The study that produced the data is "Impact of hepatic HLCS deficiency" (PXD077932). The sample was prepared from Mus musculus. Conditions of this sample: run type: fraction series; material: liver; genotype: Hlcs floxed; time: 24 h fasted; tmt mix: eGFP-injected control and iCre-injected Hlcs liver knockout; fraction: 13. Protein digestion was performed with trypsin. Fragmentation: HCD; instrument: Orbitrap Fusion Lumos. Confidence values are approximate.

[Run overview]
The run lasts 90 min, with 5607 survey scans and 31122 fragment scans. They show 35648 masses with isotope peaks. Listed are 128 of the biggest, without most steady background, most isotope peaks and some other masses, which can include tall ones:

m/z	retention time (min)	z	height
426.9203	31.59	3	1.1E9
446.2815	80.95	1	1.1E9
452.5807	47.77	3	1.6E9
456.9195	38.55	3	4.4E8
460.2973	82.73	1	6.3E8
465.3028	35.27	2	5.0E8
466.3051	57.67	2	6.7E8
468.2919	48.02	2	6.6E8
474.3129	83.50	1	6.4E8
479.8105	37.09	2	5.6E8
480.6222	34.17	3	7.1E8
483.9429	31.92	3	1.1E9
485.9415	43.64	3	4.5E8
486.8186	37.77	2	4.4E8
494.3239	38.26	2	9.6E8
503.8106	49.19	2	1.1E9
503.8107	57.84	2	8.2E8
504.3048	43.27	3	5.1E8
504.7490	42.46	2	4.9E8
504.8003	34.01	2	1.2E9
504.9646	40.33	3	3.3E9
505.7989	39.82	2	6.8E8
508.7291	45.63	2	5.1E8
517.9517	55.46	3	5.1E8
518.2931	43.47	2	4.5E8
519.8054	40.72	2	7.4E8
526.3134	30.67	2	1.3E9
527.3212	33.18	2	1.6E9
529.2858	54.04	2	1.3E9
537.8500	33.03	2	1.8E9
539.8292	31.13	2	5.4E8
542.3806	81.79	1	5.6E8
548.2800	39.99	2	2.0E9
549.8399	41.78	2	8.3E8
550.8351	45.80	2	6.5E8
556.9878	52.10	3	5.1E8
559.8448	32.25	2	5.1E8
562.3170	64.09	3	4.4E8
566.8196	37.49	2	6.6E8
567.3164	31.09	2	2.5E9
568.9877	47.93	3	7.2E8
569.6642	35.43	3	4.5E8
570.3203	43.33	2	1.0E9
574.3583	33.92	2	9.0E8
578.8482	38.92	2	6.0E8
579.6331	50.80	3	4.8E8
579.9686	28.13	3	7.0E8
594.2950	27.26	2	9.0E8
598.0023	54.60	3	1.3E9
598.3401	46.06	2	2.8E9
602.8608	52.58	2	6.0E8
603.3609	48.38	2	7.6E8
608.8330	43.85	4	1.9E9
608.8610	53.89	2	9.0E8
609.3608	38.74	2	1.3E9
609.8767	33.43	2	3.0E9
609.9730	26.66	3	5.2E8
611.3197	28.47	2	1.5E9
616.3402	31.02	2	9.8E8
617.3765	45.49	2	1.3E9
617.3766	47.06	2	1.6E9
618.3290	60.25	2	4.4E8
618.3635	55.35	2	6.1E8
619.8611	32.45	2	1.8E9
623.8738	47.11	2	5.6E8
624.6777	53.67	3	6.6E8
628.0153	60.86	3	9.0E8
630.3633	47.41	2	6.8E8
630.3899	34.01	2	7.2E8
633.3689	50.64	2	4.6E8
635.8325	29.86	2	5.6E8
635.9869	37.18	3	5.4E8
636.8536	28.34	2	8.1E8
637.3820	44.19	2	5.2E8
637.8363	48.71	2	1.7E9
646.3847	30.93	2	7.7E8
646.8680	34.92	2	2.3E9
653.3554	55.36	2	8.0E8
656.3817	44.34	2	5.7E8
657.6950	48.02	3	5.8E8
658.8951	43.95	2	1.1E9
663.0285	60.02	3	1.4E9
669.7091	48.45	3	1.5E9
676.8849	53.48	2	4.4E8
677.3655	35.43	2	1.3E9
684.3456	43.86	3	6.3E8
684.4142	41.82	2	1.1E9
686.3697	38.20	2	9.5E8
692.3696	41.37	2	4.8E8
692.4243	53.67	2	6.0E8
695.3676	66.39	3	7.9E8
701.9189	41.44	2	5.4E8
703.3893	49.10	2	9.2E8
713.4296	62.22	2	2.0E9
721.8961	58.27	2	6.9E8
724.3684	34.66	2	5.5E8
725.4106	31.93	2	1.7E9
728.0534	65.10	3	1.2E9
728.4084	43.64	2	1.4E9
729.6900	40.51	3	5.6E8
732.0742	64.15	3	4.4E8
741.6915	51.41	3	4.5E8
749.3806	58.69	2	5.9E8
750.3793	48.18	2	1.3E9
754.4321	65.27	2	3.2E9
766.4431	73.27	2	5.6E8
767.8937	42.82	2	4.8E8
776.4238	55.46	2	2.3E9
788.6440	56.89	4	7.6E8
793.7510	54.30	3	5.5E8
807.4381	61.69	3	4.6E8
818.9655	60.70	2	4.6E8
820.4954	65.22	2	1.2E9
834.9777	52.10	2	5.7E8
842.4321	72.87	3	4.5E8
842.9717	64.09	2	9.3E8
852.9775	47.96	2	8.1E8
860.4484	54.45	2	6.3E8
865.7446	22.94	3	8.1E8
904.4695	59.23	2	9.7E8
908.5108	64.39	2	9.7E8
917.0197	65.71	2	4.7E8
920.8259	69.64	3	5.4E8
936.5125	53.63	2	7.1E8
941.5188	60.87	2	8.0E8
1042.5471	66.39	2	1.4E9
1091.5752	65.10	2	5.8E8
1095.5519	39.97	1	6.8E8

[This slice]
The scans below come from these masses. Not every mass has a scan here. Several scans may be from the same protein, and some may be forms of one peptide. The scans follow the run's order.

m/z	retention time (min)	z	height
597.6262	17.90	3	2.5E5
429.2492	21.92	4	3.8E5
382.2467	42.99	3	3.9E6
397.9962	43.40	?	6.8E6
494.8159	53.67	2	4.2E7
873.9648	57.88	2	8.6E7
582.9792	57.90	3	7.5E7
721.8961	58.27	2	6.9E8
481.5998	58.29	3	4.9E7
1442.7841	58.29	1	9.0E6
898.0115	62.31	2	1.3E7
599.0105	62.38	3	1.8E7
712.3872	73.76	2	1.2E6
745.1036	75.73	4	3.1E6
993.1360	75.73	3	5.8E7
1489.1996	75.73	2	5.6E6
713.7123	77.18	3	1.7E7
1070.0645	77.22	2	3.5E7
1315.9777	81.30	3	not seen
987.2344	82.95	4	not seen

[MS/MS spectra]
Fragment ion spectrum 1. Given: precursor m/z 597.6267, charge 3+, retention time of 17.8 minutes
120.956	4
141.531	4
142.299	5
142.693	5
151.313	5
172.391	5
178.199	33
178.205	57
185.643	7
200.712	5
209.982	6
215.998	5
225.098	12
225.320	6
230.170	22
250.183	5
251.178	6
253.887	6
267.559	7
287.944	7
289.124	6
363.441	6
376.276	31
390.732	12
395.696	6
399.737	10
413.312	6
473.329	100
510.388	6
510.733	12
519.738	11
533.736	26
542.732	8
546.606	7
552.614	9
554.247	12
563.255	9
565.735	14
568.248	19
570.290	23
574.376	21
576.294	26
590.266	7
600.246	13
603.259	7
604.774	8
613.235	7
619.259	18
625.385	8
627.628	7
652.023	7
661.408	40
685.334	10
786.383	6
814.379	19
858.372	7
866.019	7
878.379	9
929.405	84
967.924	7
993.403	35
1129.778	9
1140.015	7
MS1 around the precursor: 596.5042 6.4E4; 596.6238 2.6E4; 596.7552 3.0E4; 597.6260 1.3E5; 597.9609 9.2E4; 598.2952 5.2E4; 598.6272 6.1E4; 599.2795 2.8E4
Fragment ions: 376.276: y1 +K[TMT6plex], 473.329: y2 +P, 574.376: y3 +T, 661.408: y4 +S, 399.737: y5 2+ +H, 878.379: b5, 993.403: b6 +D, 565.735: b7 2+ +H, 390.732: y5-H2O 2+, 685.334: b4-CH4SO, 814.379: b5-CH4SO, 929.405: b6-CH4SO, 600.246: b8-H2O 2+, 576.294: parent-CH4SO 3+, 230.170: intact tag
Candidates, best first: {"[TMT6plex]-EEM[Oxidation]NEDHSTPK[TMT6plex]": "very strong, 99%"}
From: Serine/threonine-protein kinase TAO3 (Taok3, Q8BYC6)

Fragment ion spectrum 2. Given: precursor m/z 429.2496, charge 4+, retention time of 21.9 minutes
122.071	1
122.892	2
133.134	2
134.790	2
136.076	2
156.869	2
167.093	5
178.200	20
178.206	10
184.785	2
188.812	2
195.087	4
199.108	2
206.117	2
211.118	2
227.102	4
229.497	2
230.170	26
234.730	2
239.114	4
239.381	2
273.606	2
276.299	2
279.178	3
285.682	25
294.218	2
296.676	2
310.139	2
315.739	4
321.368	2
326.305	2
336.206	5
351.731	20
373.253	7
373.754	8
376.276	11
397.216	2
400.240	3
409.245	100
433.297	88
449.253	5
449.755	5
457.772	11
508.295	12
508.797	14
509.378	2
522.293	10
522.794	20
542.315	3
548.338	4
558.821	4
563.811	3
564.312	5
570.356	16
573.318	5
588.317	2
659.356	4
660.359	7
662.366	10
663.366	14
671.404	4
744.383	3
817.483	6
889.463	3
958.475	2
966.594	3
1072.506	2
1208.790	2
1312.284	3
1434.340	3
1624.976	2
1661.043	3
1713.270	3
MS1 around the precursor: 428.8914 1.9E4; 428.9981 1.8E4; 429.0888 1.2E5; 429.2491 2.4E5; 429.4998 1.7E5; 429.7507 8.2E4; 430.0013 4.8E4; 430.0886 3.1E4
Fragment ions: 376.276: y1 +K[TMT6plex], 433.297: y2 +G, 570.356: y3 +H, 285.682: y3 2+, 671.404: y4 +T, 336.206: y4 2+, 449.253: y6 2+ +PE, 294.218: b1 2+ +[TMT6plex]-K[TMT6plex], 351.731: b2 2+ +D, 817.483: b3 +D, 409.245: b3 2+, 457.772: b4 2+ +P, 522.293: b5 2+ +E, 400.240: b3-H2O 2+, 563.811: b6-H2O 2+, 167.093: internal HG-CO, 195.087: internal HG, 199.108: internal PE-CO, 211.118: internal TH-CO, 227.102: internal PE, 239.114: internal TH, 230.170: intact tag, 449.755: y6 2+ M+1
Candidates, best first: {"[TMT6plex]-K[TMT6plex]DDPETHGK[TMT6plex]": "very strong, 99%"}
From: Biorientation of chromosomes in cell division protein 1-like 1 (Bod1l, E9Q6J5)

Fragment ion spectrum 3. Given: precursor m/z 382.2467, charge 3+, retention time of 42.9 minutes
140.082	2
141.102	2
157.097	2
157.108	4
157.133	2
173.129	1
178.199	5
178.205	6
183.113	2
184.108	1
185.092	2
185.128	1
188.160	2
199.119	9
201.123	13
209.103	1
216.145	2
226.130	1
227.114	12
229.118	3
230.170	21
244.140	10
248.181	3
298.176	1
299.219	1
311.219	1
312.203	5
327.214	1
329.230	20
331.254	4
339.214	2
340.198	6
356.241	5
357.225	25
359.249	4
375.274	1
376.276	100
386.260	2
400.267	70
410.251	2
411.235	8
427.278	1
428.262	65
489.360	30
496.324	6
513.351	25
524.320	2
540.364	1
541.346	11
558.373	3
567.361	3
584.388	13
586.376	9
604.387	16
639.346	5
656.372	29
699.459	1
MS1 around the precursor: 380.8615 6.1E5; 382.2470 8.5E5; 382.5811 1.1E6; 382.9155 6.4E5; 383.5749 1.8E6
Fragment ions: 376.276: y1 +K[TMT6plex], 489.360: y2 +L, 604.387: y3 +D, 244.140: b2 +RS, 357.225: b3 +L, 428.262: b4 +A, 541.346: b5 +L, 656.372: b6 +D, 359.249: y1-NH3, 586.376: y3-H2O, 699.459: y4-H2O, 226.130: b2-H2O, 227.114: b2-NH3, 339.214: b3-H2O, 340.198: b3-NH3, 410.251: b4-H2O, 411.235: b4-NH3, 524.320: b5-NH3, 639.346: b6-NH3, 216.145: a2, 329.230: a3, 400.267: a4, 513.351: a5, 157.133: internal LA-CO, 173.129: internal SL-CO, 183.113: internal SL-H2O, 185.128: internal LA, 201.123: internal SL, 229.118: internal LD, 230.170: intact tag
Candidates, best first: {"RSLALDLK[TMT6plex]": "very strong, 99%"}
From: Alpha-methylacyl-CoA racemase (Amacr, O09174)

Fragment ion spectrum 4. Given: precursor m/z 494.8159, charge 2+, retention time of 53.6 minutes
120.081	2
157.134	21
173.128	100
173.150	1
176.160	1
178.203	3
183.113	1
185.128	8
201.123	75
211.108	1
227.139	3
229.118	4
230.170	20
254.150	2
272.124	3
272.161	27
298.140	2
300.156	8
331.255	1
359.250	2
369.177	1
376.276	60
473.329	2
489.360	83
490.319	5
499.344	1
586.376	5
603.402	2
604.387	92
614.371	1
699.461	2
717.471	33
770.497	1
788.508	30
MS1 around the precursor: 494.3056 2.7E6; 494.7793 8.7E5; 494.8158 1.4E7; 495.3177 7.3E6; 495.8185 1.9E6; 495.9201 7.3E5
Compared with scan 3, this peptide measures about 156.10 Da lighter. Recurring here: scan 3's y1, y2 and y3. Shifted by that mass: that scan's b3 to 201.123 (b2 here), b4 to 272.161 (b3 here).
Fragment ions: 376.276: y1 +K[TMT6plex], 489.360: y2 +L, 604.387: y3 +D, 717.471: y4 +L, 788.508: y5 +A, 201.123: b2 +SL, 272.161: b3 +A, 359.250: y1-NH3, 586.376: y3-H2O, 699.461: y4-H2O, 770.497: y5-H2O, 183.113: b2-H2O, 254.150: b3-H2O, 173.128: a2, 157.134: internal LA-CO, 185.128: internal LA, 229.118: internal LD, 300.156: internal ALD, 230.170: intact tag
Candidates, best first: {"SLALDLK[TMT6plex]": "very strong, 99%"}
From: Alpha-methylacyl-CoA racemase (Amacr, O09174) (or a close relative)

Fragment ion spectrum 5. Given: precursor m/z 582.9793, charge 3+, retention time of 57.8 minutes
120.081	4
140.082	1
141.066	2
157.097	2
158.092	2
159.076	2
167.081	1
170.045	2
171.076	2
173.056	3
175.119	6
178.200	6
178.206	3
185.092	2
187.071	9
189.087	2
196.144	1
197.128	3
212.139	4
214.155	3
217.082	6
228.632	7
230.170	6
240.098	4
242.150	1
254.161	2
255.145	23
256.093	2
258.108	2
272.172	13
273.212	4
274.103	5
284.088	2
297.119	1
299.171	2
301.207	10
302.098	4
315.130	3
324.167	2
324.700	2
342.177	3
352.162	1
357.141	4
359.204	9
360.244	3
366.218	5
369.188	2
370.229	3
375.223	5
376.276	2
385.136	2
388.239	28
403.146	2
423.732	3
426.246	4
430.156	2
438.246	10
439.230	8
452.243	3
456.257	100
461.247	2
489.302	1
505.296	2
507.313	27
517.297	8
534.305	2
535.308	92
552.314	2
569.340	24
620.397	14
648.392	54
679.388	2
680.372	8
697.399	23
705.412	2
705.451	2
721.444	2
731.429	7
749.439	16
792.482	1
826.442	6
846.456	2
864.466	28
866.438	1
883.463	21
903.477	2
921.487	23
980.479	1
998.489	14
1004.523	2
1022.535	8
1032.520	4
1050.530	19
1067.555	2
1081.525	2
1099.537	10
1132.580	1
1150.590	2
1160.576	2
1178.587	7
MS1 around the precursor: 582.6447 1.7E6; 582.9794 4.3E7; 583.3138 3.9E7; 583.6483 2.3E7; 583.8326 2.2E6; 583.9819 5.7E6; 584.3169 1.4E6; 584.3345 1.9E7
Fragment ions: 175.119: y1 +R, 272.172: y2 +P, 359.204: y3 +S, 456.257: y4 +P, 228.632: y4 2+, 569.340: y5 +L, 697.399: y6 +Q, 826.442: y7 +E, 883.463: y8 +G, 998.489: y9 +D, 1099.537: y10 +T, 301.207: b1 +[TMT6plex]-A, 388.239: b2 +S, 535.308: b3 +F, 648.392: b4 +I, 749.439: b5 +T, 864.466: b6 +D, 921.487: b7 +G, 1050.530: b8 +E, 1178.587: b9 +Q, 158.092: y1-NH3, 254.161: y2-H2O, 255.145: y2-NH3, 342.177: y3-NH3, 438.246: y4-H2O, 439.230: y4-NH3, 552.314: y5-NH3, 679.388: y6-H2O, 680.372: y6-NH3, 866.438: y8-NH3, 980.479: y9-H2O, 1081.525: y10-H2O, 370.229: b2-H2O, 517.297: b3-H2O, 731.429: b5-H2O, 846.456: b6-H2O, 903.477: b7-H2O, 1032.520: b8-H2O, 1160.576: b9-H2O, 273.212: a1, 360.244: a2, 507.313: a3, 620.397: a4, 721.444: a5, 1022.535: a8, 1150.590: a9, 157.097: internal PS-CO, 159.076: internal GE-CO, 167.081: internal PS-H2O, 173.056: internal DG, 185.092: internal PS, 187.071: internal GE, 189.087: internal TD-CO, 214.155: internal QL-CO, 217.082: internal TD, 240.098: internal EQ-H2O, 242.150: internal QL, 256.093: internal TDG-H2O, 258.108: internal EQ, 274.103: internal TDG, 284.088: internal DGE-H2O, 297.119: internal GEQ-H2O, 302.098: internal DGE, 315.130: internal GEQ, 403.146: internal TDGE, 430.156: internal DGEQ, 120.081: Imm-F, 230.170: intact tag
Candidates, best first: {"[TMT6plex]-ASFITDGEQLPSPR": "very strong, 99%"}
From: Alpha-methylacyl-CoA racemase (Amacr, O09174)

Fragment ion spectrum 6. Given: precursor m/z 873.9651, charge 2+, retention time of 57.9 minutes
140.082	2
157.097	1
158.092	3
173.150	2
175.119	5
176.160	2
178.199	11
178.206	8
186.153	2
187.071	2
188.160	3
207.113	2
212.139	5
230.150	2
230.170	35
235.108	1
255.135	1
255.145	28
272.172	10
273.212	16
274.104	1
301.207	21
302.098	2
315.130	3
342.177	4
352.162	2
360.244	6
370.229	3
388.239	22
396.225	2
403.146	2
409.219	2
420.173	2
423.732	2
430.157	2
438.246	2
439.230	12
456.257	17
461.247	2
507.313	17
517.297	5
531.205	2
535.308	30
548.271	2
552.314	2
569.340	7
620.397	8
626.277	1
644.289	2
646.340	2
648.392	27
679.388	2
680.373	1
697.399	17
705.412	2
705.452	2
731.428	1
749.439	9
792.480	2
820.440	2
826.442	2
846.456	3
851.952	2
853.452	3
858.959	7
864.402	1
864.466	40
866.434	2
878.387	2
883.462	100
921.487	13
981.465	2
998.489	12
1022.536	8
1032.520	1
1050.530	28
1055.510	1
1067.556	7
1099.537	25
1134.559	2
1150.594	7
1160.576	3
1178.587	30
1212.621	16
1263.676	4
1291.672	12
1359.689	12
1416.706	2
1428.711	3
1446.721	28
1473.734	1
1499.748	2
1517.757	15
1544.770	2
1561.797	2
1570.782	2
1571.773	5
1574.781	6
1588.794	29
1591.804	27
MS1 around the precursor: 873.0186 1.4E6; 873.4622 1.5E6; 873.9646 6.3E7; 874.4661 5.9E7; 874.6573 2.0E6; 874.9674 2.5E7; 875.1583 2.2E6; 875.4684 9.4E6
The same neutral mass as scan 5, in a different charge state and at about the same time. Shared peaks include that scan's y2, y4, y5, y6, y7, y8, y9 and y10.
Fragment ions: 175.119: y1 +R, 272.172: y2 +P, 456.257: y4 +PS, 569.340: y5 +L, 697.399: y6 +Q, 826.442: y7 +E, 883.462: y8 +G, 998.489: y9 +D, 1099.537: y10 +T, 1212.621: y11 +I, 1359.689: y12 +F, 1446.721: y13 +S, 301.207: b1 +[TMT6plex]-A, 388.239: b2 +S, 535.308: b3 +F, 648.392: b4 +I, 749.439: b5 +T, 864.466: b6 +D, 921.487: b7 +G, 1050.530: b8 +E, 1178.587: b9 +Q, 1291.672: b10 +L, 158.092: y1-NH3, 255.145: y2-NH3, 342.177: y3-NH3, 438.246: y4-H2O, 439.230: y4-NH3, 552.314: y5-NH3, 679.388: y6-H2O, 680.373: y6-NH3, 866.434: y8-NH3, 981.465: y9-NH3, 1428.711: y13-H2O, 370.229: b2-H2O, 517.297: b3-H2O, 731.428: b5-H2O, 846.456: b6-H2O, 1032.520: b8-H2O, 1160.576: b9-H2O, 273.212: a1, 360.244: a2, 507.313: a3, 620.397: a4, 1022.536: a8, 1150.594: a9, 1263.676: a10, 187.071: internal GE, 207.113: internal SF-CO, 235.108: internal SF, 274.104: internal TDG, 302.098: internal DGE, 315.130: internal GEQ, 403.146: internal TDGE, 430.157: internal DGEQ, 230.170: intact tag
Candidates, best first: {"[TMT6plex]-ASFITDGEQLPSPR": "very strong, 99%"}
From: Alpha-methylacyl-CoA racemase (Amacr, O09174)

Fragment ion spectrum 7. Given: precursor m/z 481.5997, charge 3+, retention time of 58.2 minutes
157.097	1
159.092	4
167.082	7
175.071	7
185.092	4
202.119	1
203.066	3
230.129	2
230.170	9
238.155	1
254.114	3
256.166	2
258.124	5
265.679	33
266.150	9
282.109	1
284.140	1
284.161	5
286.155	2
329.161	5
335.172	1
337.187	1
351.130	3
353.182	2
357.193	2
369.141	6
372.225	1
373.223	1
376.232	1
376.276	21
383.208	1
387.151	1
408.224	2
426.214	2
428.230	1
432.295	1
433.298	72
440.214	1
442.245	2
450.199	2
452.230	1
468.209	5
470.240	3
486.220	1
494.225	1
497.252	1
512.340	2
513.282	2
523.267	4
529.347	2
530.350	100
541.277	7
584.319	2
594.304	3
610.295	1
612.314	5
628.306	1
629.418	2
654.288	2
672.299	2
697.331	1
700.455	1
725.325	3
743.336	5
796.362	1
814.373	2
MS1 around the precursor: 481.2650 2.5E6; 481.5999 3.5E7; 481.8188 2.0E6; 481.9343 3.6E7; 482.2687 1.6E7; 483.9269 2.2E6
Fragment ions: 376.276: y1 +K[TMT6plex], 433.298: y2 +G, 530.350: y3 +P, 265.679: y3 2+, 629.418: y4 +V, 700.455: y5 +A, 203.066: b2 +DS, 387.151: b4 +PS, 486.220: b5 +V, 672.299: b6 +W, 743.336: b7 +A, 814.373: b8 +A, 512.340: y3-H2O, 282.109: b3-H2O, 369.141: b4-H2O, 468.209: b5-H2O, 654.288: b6-H2O, 725.325: b7-H2O, 796.362: b8-H2O, 175.071: a2, 157.097: internal SP-CO, 167.082: internal SP-H2O, 185.092: internal SP, 230.129: internal WA-CO, 258.124: internal WA, 266.150: internal PSV-H2O, 284.161: internal PSV, 286.155: internal VW, 329.161: internal WAA, 357.193: internal VWA, 428.230: internal VWAA, 470.240: internal PSVW, 541.277: internal PSVWA, 612.314: internal PSVWAA, 159.092: Imm-W, 230.170: intact tag
Candidates, best first: {"DSPSVWAAVPGK[TMT6plex]": "very strong, 99%"}
From: Profilin-1 (Pfn1, P62962)

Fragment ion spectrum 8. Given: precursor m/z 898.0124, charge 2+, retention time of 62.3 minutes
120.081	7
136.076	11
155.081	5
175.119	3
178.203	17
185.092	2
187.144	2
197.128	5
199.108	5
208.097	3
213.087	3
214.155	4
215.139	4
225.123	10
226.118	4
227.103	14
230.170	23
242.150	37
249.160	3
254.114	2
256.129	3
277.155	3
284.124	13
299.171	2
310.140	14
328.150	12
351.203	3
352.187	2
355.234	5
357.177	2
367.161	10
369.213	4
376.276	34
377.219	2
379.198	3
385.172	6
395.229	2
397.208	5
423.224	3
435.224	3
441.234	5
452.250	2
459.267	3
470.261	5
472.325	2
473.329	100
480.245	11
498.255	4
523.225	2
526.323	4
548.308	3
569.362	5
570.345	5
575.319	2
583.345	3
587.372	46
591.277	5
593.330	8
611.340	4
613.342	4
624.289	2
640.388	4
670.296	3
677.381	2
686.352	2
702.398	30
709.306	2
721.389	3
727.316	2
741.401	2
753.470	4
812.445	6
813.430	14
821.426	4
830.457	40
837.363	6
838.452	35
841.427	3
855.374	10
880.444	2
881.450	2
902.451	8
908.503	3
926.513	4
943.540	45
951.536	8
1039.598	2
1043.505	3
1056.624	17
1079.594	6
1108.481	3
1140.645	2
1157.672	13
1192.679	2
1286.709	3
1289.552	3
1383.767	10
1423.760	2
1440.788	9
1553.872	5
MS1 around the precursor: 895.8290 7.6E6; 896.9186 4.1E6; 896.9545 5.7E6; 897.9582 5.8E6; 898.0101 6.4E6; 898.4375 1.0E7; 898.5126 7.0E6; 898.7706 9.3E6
Fragment ions: 376.276: y1 +K[TMT6plex], 473.329: y2 +P, 587.372: y3 +N, 702.398: y4 +D, 830.457: y5 +Q, 943.540: y6 +L, 1056.624: y7 +L, 1157.672: y8 +T, 1286.709: y9 +E, 1383.767: y10 +P, 1440.788: y11 +G, 1553.872: y12 +L, 242.150: b2 +LQ, 355.234: b3 +L, 569.362: y3-H2O, 570.345: y3-NH3, 812.445: y5-H2O, 813.430: y5-NH3, 926.513: y6-NH3, 1039.598: y7-NH3, 1140.645: y8-NH3, 1423.760: y11-NH3, 225.123: b2-NH3, 395.229: b4-NH3, 721.389: b7-H2O, 214.155: a2, 155.081: internal GP, 187.144: internal TL-CO, 197.128: internal TL-H2O, 199.108: internal PE-CO, 215.139: internal TL, 227.103: internal PE, 284.124: internal GPE, 299.171: internal QLG, 310.140: internal PET-H2O, 328.150: internal PET, 357.177: internal LQD, 385.172: internal GPET, 397.208: internal LGPE, 441.234: internal PETL, 470.261: internal LLQD, 230.170: intact tag
Candidates, best first: {"LQLGPETLLQDNPK[TMT6plex]": "very strong, 99%"}
From: Alpha-methylacyl-CoA racemase (Amacr, O09174)

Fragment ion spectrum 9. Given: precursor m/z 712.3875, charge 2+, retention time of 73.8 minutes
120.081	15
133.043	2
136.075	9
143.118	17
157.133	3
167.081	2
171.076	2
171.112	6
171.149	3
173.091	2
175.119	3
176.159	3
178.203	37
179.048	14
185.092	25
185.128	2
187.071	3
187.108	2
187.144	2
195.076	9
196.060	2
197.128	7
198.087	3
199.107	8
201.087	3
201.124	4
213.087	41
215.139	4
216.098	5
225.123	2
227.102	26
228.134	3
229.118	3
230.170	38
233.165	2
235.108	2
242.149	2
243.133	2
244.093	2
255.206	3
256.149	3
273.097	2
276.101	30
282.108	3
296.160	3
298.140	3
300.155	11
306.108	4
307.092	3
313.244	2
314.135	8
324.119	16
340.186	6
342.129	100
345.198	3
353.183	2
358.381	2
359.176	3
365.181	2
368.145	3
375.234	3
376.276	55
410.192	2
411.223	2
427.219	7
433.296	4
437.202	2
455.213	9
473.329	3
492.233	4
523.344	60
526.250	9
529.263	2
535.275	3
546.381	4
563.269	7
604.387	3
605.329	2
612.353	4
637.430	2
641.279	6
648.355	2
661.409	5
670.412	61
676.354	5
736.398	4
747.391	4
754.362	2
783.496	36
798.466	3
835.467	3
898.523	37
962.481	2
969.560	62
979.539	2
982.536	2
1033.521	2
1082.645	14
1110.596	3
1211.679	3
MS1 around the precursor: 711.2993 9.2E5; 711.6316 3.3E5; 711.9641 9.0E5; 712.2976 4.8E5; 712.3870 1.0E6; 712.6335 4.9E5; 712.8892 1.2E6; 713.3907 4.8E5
Fragment ions: 376.276: y1 +K[TMT6plex], 523.344: y2 +F, 670.412: y3 +F, 783.496: y4 +L, 898.523: y5 +D, 969.560: y6 +A, 1082.645: y7 +I, 1211.679: y8 +E, 213.087: b2 +DP, 342.129: b3 +E, 455.213: b4 +I, 526.250: b5 +A, 641.279: b6 +D, 754.362: b7 +L, 195.076: b2-H2O, 324.119: b3-H2O, 437.202: b4-H2O, 185.092: a2, 314.135: a3, 427.219: a4, 157.133: internal IA-CO, 185.128: internal IA, 187.071: internal AD, 199.107: internal PE-CO, 201.124: internal DL-CO, 215.139: internal EI-CO, 225.123: internal EI-H2O, 227.102: internal PE, 229.118: internal DL, 243.133: internal EI, 300.155: internal IAD, 340.186: internal PEI, 411.223: internal PEIA, 120.081: Imm-F, 230.170: intact tag
Candidates, best first: {"DPEIADLFFK[TMT6plex]": "very strong, 99%"}
From: Serine/threonine-protein kinase TAO3 (Taok3, Q8BYC6)

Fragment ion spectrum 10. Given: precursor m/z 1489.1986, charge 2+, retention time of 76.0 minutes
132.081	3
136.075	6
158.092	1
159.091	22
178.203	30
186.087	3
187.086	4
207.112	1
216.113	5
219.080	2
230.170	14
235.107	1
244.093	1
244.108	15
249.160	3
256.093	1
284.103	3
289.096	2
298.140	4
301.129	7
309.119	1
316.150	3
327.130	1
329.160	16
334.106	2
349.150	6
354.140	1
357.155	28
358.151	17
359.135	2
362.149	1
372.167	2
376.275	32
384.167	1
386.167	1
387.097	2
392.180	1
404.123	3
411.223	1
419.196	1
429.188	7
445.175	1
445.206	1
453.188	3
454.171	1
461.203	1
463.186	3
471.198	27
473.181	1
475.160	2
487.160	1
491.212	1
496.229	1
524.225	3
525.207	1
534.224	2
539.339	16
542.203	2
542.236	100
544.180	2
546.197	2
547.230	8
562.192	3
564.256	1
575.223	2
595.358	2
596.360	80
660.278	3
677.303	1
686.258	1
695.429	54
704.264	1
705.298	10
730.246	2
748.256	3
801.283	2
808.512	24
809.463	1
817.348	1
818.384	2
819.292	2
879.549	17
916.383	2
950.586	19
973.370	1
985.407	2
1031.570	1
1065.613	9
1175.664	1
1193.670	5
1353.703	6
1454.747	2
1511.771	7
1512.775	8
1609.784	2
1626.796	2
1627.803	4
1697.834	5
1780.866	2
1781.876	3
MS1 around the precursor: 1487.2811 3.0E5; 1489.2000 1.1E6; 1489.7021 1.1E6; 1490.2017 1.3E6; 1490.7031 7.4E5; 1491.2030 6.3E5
Fragment ions: 376.275: y1 +K[TMT6plex], 539.339: y2 +Y, 596.360: y3 +G, 695.429: y4 +V, 808.512: y5 +I, 879.549: y6 +A, 950.586: y7 +A, 1065.613: y8 +D, 1193.670: y9 +Q, 1353.703: y10 +C[Carbamidomethyl], 1454.747: y11 +T, 1511.771: y12 +G, 1626.796: y13 +D, 1697.834: y14 +A, 357.155: b3 +[Acetyl]-AGW, 471.198: b4 +N, 542.236: b5 +A, 705.298: b6 +Y, 818.384: b7 +I, 1175.664: y9-H2O, 1609.784: y13-NH3, 1780.866: y15-CH4SO, 453.188: b4-H2O, 454.171: b4-NH3, 524.225: b5-H2O, 525.207: b5-NH3, 916.383: b8-NH3, 329.160: a3, 677.303: a6, 158.092: internal NA-CO, 186.087: internal NA, 207.112: internal AY-CO, 216.113: internal GW-CO, 219.080: internal M[Oxidation]A, 235.107: internal AY, 244.093: internal QD, 244.108: internal GW, 289.096: internal C[Carbamidomethyl]Q, 298.140: internal IDS-H2O, 301.129: internal WN, 316.150: internal IDS, 334.106: internal M[Oxidation]AD, 349.150: internal NAY, 358.151: internal GWN, 372.167: internal WNA, 386.167: internal QDAA, 392.180: internal YID, 404.123: internal C[Carbamidomethyl]QD, 419.196: internal SLM[Oxidation]A, 429.188: internal GWNA, 463.186: internal DSLM[Oxidation], 475.160: internal C[Carbamidomethyl]QDA, 136.075: Imm-Y, 159.091: Imm-W, 230.170: intact tag, 1512.775: y12 M+1, 1781.876: y15-CH4SO M+1
Candidates, best first: {"[Acetyl]-AGWNAYIDSLM[Oxidation]ADGTC[Carbamidomethyl]QDAAIVGYK[TMT6plex]": "very strong, 99%"}
From: Profilin-1 (Pfn1, P62962)

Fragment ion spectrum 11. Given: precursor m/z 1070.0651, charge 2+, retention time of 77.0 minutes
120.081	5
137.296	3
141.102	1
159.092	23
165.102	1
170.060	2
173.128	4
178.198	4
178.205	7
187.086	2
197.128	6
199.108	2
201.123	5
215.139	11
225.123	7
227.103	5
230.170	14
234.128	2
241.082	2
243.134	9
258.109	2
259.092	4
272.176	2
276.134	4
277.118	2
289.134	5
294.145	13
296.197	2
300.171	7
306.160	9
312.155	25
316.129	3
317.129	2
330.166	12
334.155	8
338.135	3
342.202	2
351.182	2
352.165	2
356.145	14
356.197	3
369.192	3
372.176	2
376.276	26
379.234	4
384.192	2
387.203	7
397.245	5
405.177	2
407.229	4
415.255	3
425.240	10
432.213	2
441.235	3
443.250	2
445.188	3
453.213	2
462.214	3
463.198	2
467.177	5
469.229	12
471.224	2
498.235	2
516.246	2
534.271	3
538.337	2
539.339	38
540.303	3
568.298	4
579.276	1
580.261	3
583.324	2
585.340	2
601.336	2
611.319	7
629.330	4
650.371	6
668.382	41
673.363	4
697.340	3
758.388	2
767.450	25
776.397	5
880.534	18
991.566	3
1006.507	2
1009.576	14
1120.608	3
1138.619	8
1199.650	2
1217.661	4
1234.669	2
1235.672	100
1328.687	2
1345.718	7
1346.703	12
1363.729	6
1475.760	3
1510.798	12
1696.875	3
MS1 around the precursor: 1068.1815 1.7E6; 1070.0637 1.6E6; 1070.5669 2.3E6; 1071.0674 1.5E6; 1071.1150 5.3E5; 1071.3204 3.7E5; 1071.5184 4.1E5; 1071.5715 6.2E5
Fragment ions: 376.276: y1 +K[TMT6plex], 539.339: y2 +Y, 668.382: y3 +E, 767.450: y4 +V, 880.534: y5 +L, 1009.576: y6 +E, 1138.619: y7 +E, 1235.672: y8 +P, 1363.729: y9 +Q, 1510.798: y10 +F, 1696.875: y11 +W, 243.134: b2 +EI, 330.166: b3 +S, 443.250: b4 +L, 629.330: b5 +W, 776.397: b6 +F, 650.371: y3-H2O, 991.566: y6-H2O, 1120.608: y7-H2O, 1217.661: y8-H2O, 1345.718: y9-H2O, 1346.703: y9-NH3, 673.363: y9-H2O 2+, 225.123: b2-H2O, 312.155: b3-H2O, 425.240: b4-H2O, 611.319: b5-H2O, 758.388: b6-H2O, 215.139: a2, 415.255: a4, 601.336: a5, 173.128: internal IS-CO, 199.108: internal PE-CO, 201.123: internal IS, 227.103: internal PE, 241.082: internal EE-H2O, 259.092: internal EE, 272.176: internal LW-CO, 276.134: internal FQ, 300.171: internal LW, 306.160: internal WF-CO, 334.155: internal WF, 338.135: internal PEE-H2O, 342.202: internal ELV, 356.145: internal PEE, 369.192: internal SLW-H2O, 372.176: internal EEL, 387.203: internal SLW, 462.214: internal WFQ, 469.229: internal PEEL, 534.271: internal SLWF, 568.298: internal PEELV, 697.340: internal PEELVE, 120.081: Imm-F, 159.092: Imm-W, 230.170: intact tag
Candidates, best first: {"EISLWFQPEELVEYK[TMT6plex]": "very strong, 99%"}
From: Nucleoside diphosphate kinase A (Nme1, P15532)

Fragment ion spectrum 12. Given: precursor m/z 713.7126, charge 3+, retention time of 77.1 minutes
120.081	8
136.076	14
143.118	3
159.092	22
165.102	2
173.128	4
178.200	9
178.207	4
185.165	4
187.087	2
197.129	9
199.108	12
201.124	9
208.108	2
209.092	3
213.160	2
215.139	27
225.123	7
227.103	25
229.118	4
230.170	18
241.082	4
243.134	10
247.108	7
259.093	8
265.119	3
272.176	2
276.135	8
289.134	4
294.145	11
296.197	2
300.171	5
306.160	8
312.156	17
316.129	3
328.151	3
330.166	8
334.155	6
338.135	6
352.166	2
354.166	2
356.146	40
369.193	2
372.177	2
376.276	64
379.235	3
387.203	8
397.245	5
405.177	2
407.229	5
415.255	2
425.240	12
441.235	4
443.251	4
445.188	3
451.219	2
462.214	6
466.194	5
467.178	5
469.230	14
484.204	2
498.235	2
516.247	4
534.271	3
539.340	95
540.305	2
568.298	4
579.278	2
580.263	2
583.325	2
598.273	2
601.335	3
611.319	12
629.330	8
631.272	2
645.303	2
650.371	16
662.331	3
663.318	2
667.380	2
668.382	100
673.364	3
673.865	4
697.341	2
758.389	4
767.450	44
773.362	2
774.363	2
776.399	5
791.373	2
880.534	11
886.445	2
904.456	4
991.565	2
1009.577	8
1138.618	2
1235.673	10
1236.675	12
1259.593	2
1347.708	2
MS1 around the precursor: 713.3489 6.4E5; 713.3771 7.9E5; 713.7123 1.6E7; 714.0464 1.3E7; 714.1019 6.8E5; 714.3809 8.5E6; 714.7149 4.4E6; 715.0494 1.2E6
Same neutral mass as scan 11, at another charge and at about the same time. Recurring here: scan 11's y1, y2, y3, y4, y5, y6, y7 and y8.
Fragment ions: 376.276: y1 +K[TMT6plex], 539.340: y2 +Y, 668.382: y3 +E, 767.450: y4 +V, 880.534: y5 +L, 1009.577: y6 +E, 1138.618: y7 +E, 1235.673: y8 +P, 243.134: b2 +EI, 330.166: b3 +S, 443.251: b4 +L, 629.330: b5 +W, 776.399: b6 +F, 904.456: b7 +Q, 1259.593: b10 +PEE, 650.371: y3-H2O, 991.565: y6-H2O, 673.364: y9-H2O 2+, 225.123: b2-H2O, 312.156: b3-H2O, 425.240: b4-H2O, 611.319: b5-H2O, 758.389: b6-H2O, 886.445: b7-H2O, 215.139: a2, 415.255: a4, 601.335: a5, 173.128: internal IS-CO, 185.165: internal LV-CO, 199.108: internal PE-CO, 201.124: internal IS, 209.092: internal PE-H2O, 213.160: internal LV, 227.103: internal PE, 229.118: internal VE, 241.082: internal EE-H2O, 259.093: internal EE, 272.176: internal LW-CO, 276.135: internal FQ, 300.171: internal LW, 306.160: internal WF-CO, 334.155: internal WF, 338.135: internal PEE-H2O, 354.166: internal EEL-H2O, 356.146: internal PEE, 369.193: internal SLW-H2O, 372.177: internal EEL, 387.203: internal SLW, 462.214: internal WFQ, 469.230: internal PEEL, 484.204: internal QPEE, 534.271: internal SLWF, 568.298: internal PEELV, 697.341: internal PEELVE, 120.081: Imm-F, 136.076: Imm-Y, 159.092: Imm-W, 230.170: intact tag, 673.865: y9-H2O 2+ M+1, 1236.675: y8 M+1
Candidates, best first: {"EISLWFQPEELVEYK[TMT6plex]": "very strong, 99%"}
From: Nucleoside diphosphate kinase A (Nme1, P15532)

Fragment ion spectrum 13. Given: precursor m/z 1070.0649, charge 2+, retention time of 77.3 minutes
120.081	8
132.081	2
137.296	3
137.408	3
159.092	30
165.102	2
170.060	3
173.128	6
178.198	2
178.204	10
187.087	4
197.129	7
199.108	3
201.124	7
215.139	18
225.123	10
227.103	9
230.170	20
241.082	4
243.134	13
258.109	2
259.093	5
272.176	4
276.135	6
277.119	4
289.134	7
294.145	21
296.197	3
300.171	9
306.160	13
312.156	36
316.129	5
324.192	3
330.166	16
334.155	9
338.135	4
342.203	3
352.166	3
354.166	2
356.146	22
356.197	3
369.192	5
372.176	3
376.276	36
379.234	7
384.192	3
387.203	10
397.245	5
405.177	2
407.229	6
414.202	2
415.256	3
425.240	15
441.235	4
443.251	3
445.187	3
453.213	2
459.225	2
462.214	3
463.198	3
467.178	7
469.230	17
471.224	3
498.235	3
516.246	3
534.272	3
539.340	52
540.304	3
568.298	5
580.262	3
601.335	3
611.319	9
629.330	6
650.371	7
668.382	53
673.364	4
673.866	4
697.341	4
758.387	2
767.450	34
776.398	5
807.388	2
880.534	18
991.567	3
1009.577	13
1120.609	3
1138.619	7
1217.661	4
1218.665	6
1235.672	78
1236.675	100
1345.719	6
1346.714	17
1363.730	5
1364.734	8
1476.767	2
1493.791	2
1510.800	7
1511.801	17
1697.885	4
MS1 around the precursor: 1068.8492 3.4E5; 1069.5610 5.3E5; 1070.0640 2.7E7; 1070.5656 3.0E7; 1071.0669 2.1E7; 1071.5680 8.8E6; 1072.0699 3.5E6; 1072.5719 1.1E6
Same precursor as scan 11 and at about the same time. The peaks in common include that scan's y3, y4, y5, y6, y7, y8, y9 and y10.
Fragment ions: 376.276: y1 +K[TMT6plex], 539.340: y2 +Y, 668.382: y3 +E, 767.450: y4 +V, 880.534: y5 +L, 1009.577: y6 +E, 1138.619: y7 +E, 1235.672: y8 +P, 1363.730: y9 +Q, 1510.800: y10 +F, 243.134: b2 +EI, 330.166: b3 +S, 443.251: b4 +L, 629.330: b5 +W, 776.398: b6 +F, 650.371: y3-H2O, 991.567: y6-H2O, 1120.609: y7-H2O, 1217.661: y8-H2O, 1345.719: y9-H2O, 1346.714: y9-NH3, 673.364: y9-H2O 2+, 225.123: b2-H2O, 312.156: b3-H2O, 425.240: b4-H2O, 611.319: b5-H2O, 758.387: b6-H2O, 215.139: a2, 415.256: a4, 601.335: a5, 173.128: internal IS-CO, 199.108: internal PE-CO, 201.124: internal IS, 227.103: internal PE, 241.082: internal EE-H2O, 259.093: internal EE, 272.176: internal LW-CO, 276.135: internal FQ, 300.171: internal LW, 306.160: internal WF-CO, 324.192: internal ELV-H2O, 334.155: internal WF, 338.135: internal PEE-H2O, 342.203: internal ELV, 354.166: internal EEL-H2O, 356.146: internal PEE, 369.192: internal SLW-H2O, 372.176: internal EEL, 387.203: internal SLW, 462.214: internal WFQ, 469.230: internal PEEL, 534.272: internal SLWF, 568.298: internal PEELV, 697.341: internal PEELVE, 120.081: Imm-F, 159.092: Imm-W, 230.170: intact tag, 673.866: y9-H2O 2+ M+1, 1218.665: y8-H2O M+1, 1236.675: y8 M+1, 1364.734: y9 M+1
Candidates, best first: {"EISLWFQPEELVEYK[TMT6plex]": "very strong, 99%"}
From: Nucleoside diphosphate kinase A (Nme1, P15532)

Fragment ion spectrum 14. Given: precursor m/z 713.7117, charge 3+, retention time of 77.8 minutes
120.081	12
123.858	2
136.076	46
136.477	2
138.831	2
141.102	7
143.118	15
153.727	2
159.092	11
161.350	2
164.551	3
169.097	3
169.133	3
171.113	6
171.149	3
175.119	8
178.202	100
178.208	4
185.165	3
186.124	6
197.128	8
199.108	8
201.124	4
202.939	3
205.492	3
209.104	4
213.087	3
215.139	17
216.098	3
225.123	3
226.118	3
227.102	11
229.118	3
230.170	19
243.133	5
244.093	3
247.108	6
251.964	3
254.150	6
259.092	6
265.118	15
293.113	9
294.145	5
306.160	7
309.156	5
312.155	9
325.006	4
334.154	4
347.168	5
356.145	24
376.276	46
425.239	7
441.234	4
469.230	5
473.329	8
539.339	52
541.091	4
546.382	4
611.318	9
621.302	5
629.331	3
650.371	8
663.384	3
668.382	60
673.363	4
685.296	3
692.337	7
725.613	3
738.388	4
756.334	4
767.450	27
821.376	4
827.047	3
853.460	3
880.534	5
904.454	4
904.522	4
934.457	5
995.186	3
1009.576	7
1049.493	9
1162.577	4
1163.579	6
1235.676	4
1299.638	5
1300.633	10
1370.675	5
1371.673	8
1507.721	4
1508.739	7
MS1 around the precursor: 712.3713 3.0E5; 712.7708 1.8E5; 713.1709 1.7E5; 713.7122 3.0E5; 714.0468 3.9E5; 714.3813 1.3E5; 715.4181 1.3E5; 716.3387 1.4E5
Same neutral mass as scan 13, at another charge. Recurring here: scan 13's b5, y1, y2, y3, y4, y5, y6 and y8.
Fragment ions: 376.276: y1 +K[TMT6plex], 539.339: y2 +Y, 668.382: y3 +E, 767.450: y4 +V, 880.534: y5 +L, 1009.576: y6 +E, 1235.676: y8 +PE, 243.133: b2 +EI, 629.331: b5 +SLW, 904.454: b7 +FQ, 650.371: y3-H2O, 673.363: y9-H2O 2+, 225.123: b2-H2O, 312.155: b3-H2O, 425.239: b4-H2O, 611.318: b5-H2O, 215.139: a2, 199.108: internal PE-CO, 201.124: internal IS, 226.118: internal QP, 227.102: internal PE, 229.118: internal VE, 259.092: internal EE, 265.118: internal EY-CO, 293.113: internal EY, 306.160: internal WF-CO, 334.154: internal WF, 356.145: internal PEE, 469.230: internal PEEL, 120.081: Imm-F, 136.076: Imm-Y, 159.092: Imm-W, 230.170: intact tag
Candidates, best first: {"EISLWFQPEELVEYK[TMT6plex]": "very strong, 99%"}
From: Nucleoside diphosphate kinase A (Nme1, P15532)

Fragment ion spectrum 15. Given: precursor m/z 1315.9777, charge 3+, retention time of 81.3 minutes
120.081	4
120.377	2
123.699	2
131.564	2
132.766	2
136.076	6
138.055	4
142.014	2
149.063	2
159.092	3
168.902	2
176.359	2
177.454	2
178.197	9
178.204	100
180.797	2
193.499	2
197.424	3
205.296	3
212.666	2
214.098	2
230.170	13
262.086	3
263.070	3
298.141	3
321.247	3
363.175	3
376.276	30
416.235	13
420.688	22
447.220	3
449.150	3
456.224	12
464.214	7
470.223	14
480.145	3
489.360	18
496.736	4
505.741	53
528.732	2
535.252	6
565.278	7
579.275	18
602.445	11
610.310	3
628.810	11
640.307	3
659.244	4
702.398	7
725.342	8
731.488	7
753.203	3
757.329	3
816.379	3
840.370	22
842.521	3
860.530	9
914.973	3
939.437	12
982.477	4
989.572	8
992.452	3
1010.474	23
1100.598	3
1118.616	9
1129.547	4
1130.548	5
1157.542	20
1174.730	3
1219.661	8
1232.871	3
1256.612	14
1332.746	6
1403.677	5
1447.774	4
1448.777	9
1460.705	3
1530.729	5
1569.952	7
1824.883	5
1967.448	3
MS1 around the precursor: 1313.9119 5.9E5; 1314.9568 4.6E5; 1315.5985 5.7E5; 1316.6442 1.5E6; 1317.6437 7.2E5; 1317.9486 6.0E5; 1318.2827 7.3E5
Fragment ions: 376.276: y1 +K[TMT6plex], 489.360: y2 +L, 602.445: y3 +L, 731.488: y4 +E, 860.530: y5 +E, 989.572: y6 +E, 1118.616: y7 +E, 1219.661: y8 +T, 1332.746: y9 +L, 1447.774: y10 +D, 416.235: b2 +[TMT6plex]-AD, 610.310: b4 +HG, 725.342: b5 +D, 363.175: b5 2+, 840.370: b6 +D, 420.688: b6 2+, 939.437: b7 +V, 470.223: b7 2+, 1010.474: b8 +A, 505.741: b8 2+, 1157.542: b9 +F, 579.275: b9 2+, 1256.612: b10 +V, 628.810: b10 2+, 1403.677: b11 +F, 1460.705: b12 +G, 842.521: y5-H2O, 1100.598: y7-H2O, 496.736: b8-H2O 2+, 982.477: a8, 1129.547: a9, 262.086: internal M[Oxidation]N, 263.070: internal DM[Oxidation], 449.150: internal WDM[Oxidation], 120.081: Imm-F, 136.076: Imm-Y, 159.092: Imm-W, 230.170: intact tag, 1130.548: a9 M+1
Candidates, best first: {"[TMT6plex]-ADHGDDVAFVFGSYLWDM[Oxidation]NLDLTEEEELLK[TMT6plex]": "very strong, 99%"}
From: Pyrethroid hydrolase Ces2a (Ces2a, Q8QZR3)

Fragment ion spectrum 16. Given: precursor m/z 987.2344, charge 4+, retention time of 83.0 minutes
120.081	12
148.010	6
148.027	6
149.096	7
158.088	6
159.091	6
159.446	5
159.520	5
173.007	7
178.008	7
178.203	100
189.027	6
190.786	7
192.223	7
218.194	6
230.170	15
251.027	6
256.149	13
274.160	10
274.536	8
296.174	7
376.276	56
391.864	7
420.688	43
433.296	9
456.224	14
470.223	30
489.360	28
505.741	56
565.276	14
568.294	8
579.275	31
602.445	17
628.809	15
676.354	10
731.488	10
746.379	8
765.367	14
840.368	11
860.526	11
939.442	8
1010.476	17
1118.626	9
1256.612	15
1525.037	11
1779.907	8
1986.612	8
Same neutral mass as scan 15, in a different charge state, but 2 min later. The peaks in common include that scan's b9 2+, b10, b10 2+, y1, y2, y3, y4 and y5.
Fragment ions: 376.276: y1 +K[TMT6plex], 489.360: y2 +L, 602.445: y3 +L, 731.488: y4 +E, 860.526: y5 +E, 840.368: b6, 420.688: b6 2+, 939.442: b7 +V, 470.223: b7 2+, 1010.476: b8 +A, 505.741: b8 2+, 579.275: b9 2+ +F, 1256.612: b10 +V, 628.809: b10 2+, 765.367: b13-H2O 2+, 120.081: Imm-F, 159.091: Imm-W, 230.170: intact tag
Candidates, best first: {"[TMT6plex]-ADHGDDVAFVFGSYLWDM[Oxidation]NLDLTEEEELLK[TMT6plex]": "strong, 90%"}
From: Pyrethroid hydrolase Ces2a (Ces2a, Q8QZR3)

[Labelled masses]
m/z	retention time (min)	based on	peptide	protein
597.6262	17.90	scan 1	[TMT6plex]-EEM[Oxidation]NEDHSTPK[TMT6plex]	Taok3
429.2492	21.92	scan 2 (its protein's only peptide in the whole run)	[TMT6plex]-K[TMT6plex]DDPETHGK[TMT6plex]	Bod1l (rests on one peptide)
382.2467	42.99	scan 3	RSLALDLK[TMT6plex]	Amacr
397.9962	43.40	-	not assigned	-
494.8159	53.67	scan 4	SLALDLK[TMT6plex]	Amacr (or a close relative)
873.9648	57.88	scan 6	[TMT6plex]-ASFITDGEQLPSPR	Amacr
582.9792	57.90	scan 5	[TMT6plex]-ASFITDGEQLPSPR	Amacr
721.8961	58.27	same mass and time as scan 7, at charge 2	DSPSVWAAVPGK[TMT6plex]	Pfn1
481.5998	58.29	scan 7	DSPSVWAAVPGK[TMT6plex]	Pfn1
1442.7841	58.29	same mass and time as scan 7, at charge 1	DSPSVWAAVPGK[TMT6plex]	Pfn1
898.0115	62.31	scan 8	LQLGPETLLQDNPK[TMT6plex]	Amacr
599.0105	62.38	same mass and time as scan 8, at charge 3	LQLGPETLLQDNPK[TMT6plex]	Amacr
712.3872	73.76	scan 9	DPEIADLFFK[TMT6plex]	Taok3
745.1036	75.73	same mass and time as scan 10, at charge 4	[Acetyl]-AGWNAYIDSLM[Oxidation]ADGTC[Carbamidomethyl]QDAAIVGYK[TMT6plex]	Pfn1
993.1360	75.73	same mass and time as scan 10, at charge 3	[Acetyl]-AGWNAYIDSLM[Oxidation]ADGTC[Carbamidomethyl]QDAAIVGYK[TMT6plex]	Pfn1
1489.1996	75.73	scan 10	[Acetyl]-AGWNAYIDSLM[Oxidation]ADGTC[Carbamidomethyl]QDAAIVGYK[TMT6plex]	Pfn1
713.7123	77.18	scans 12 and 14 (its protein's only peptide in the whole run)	EISLWFQPEELVEYK[TMT6plex]	Nme1 (rests on one peptide)
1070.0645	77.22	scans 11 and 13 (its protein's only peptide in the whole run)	EISLWFQPEELVEYK[TMT6plex]	Nme1 (rests on one peptide)
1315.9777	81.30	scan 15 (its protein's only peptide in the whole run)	[TMT6plex]-ADHGDDVAFVFGSYLWDM[Oxidation]NLDLTEEEELLK[TMT6plex]	Ces2a (rests on one peptide)
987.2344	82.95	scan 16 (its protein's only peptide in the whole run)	[TMT6plex]-ADHGDDVAFVFGSYLWDM[Oxidation]NLDLTEEEELLK[TMT6plex]	Ces2a (rests on one peptide)

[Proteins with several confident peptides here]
- Scans 1 and 9: 2 peptides of Serine/threonine-protein kinase TAO3 (Taok3, Q8BYC6). These scans cover residues 8-17 and 565-575 of its 898 residues.
- Scans 3, 4, 5, 6 and 8: 4 peptides of Alpha-methylacyl-CoA racemase (Amacr, O09174). These scans cover residues 50-57, 87-100 and 312-325 of its 381 residues. 1 of the peptides could also come from a close relative.
- Scans 7 and 10: 2 peptides of Profilin-1 (Pfn1, P62962). These scans cover residues 2-38 of its 140 residues.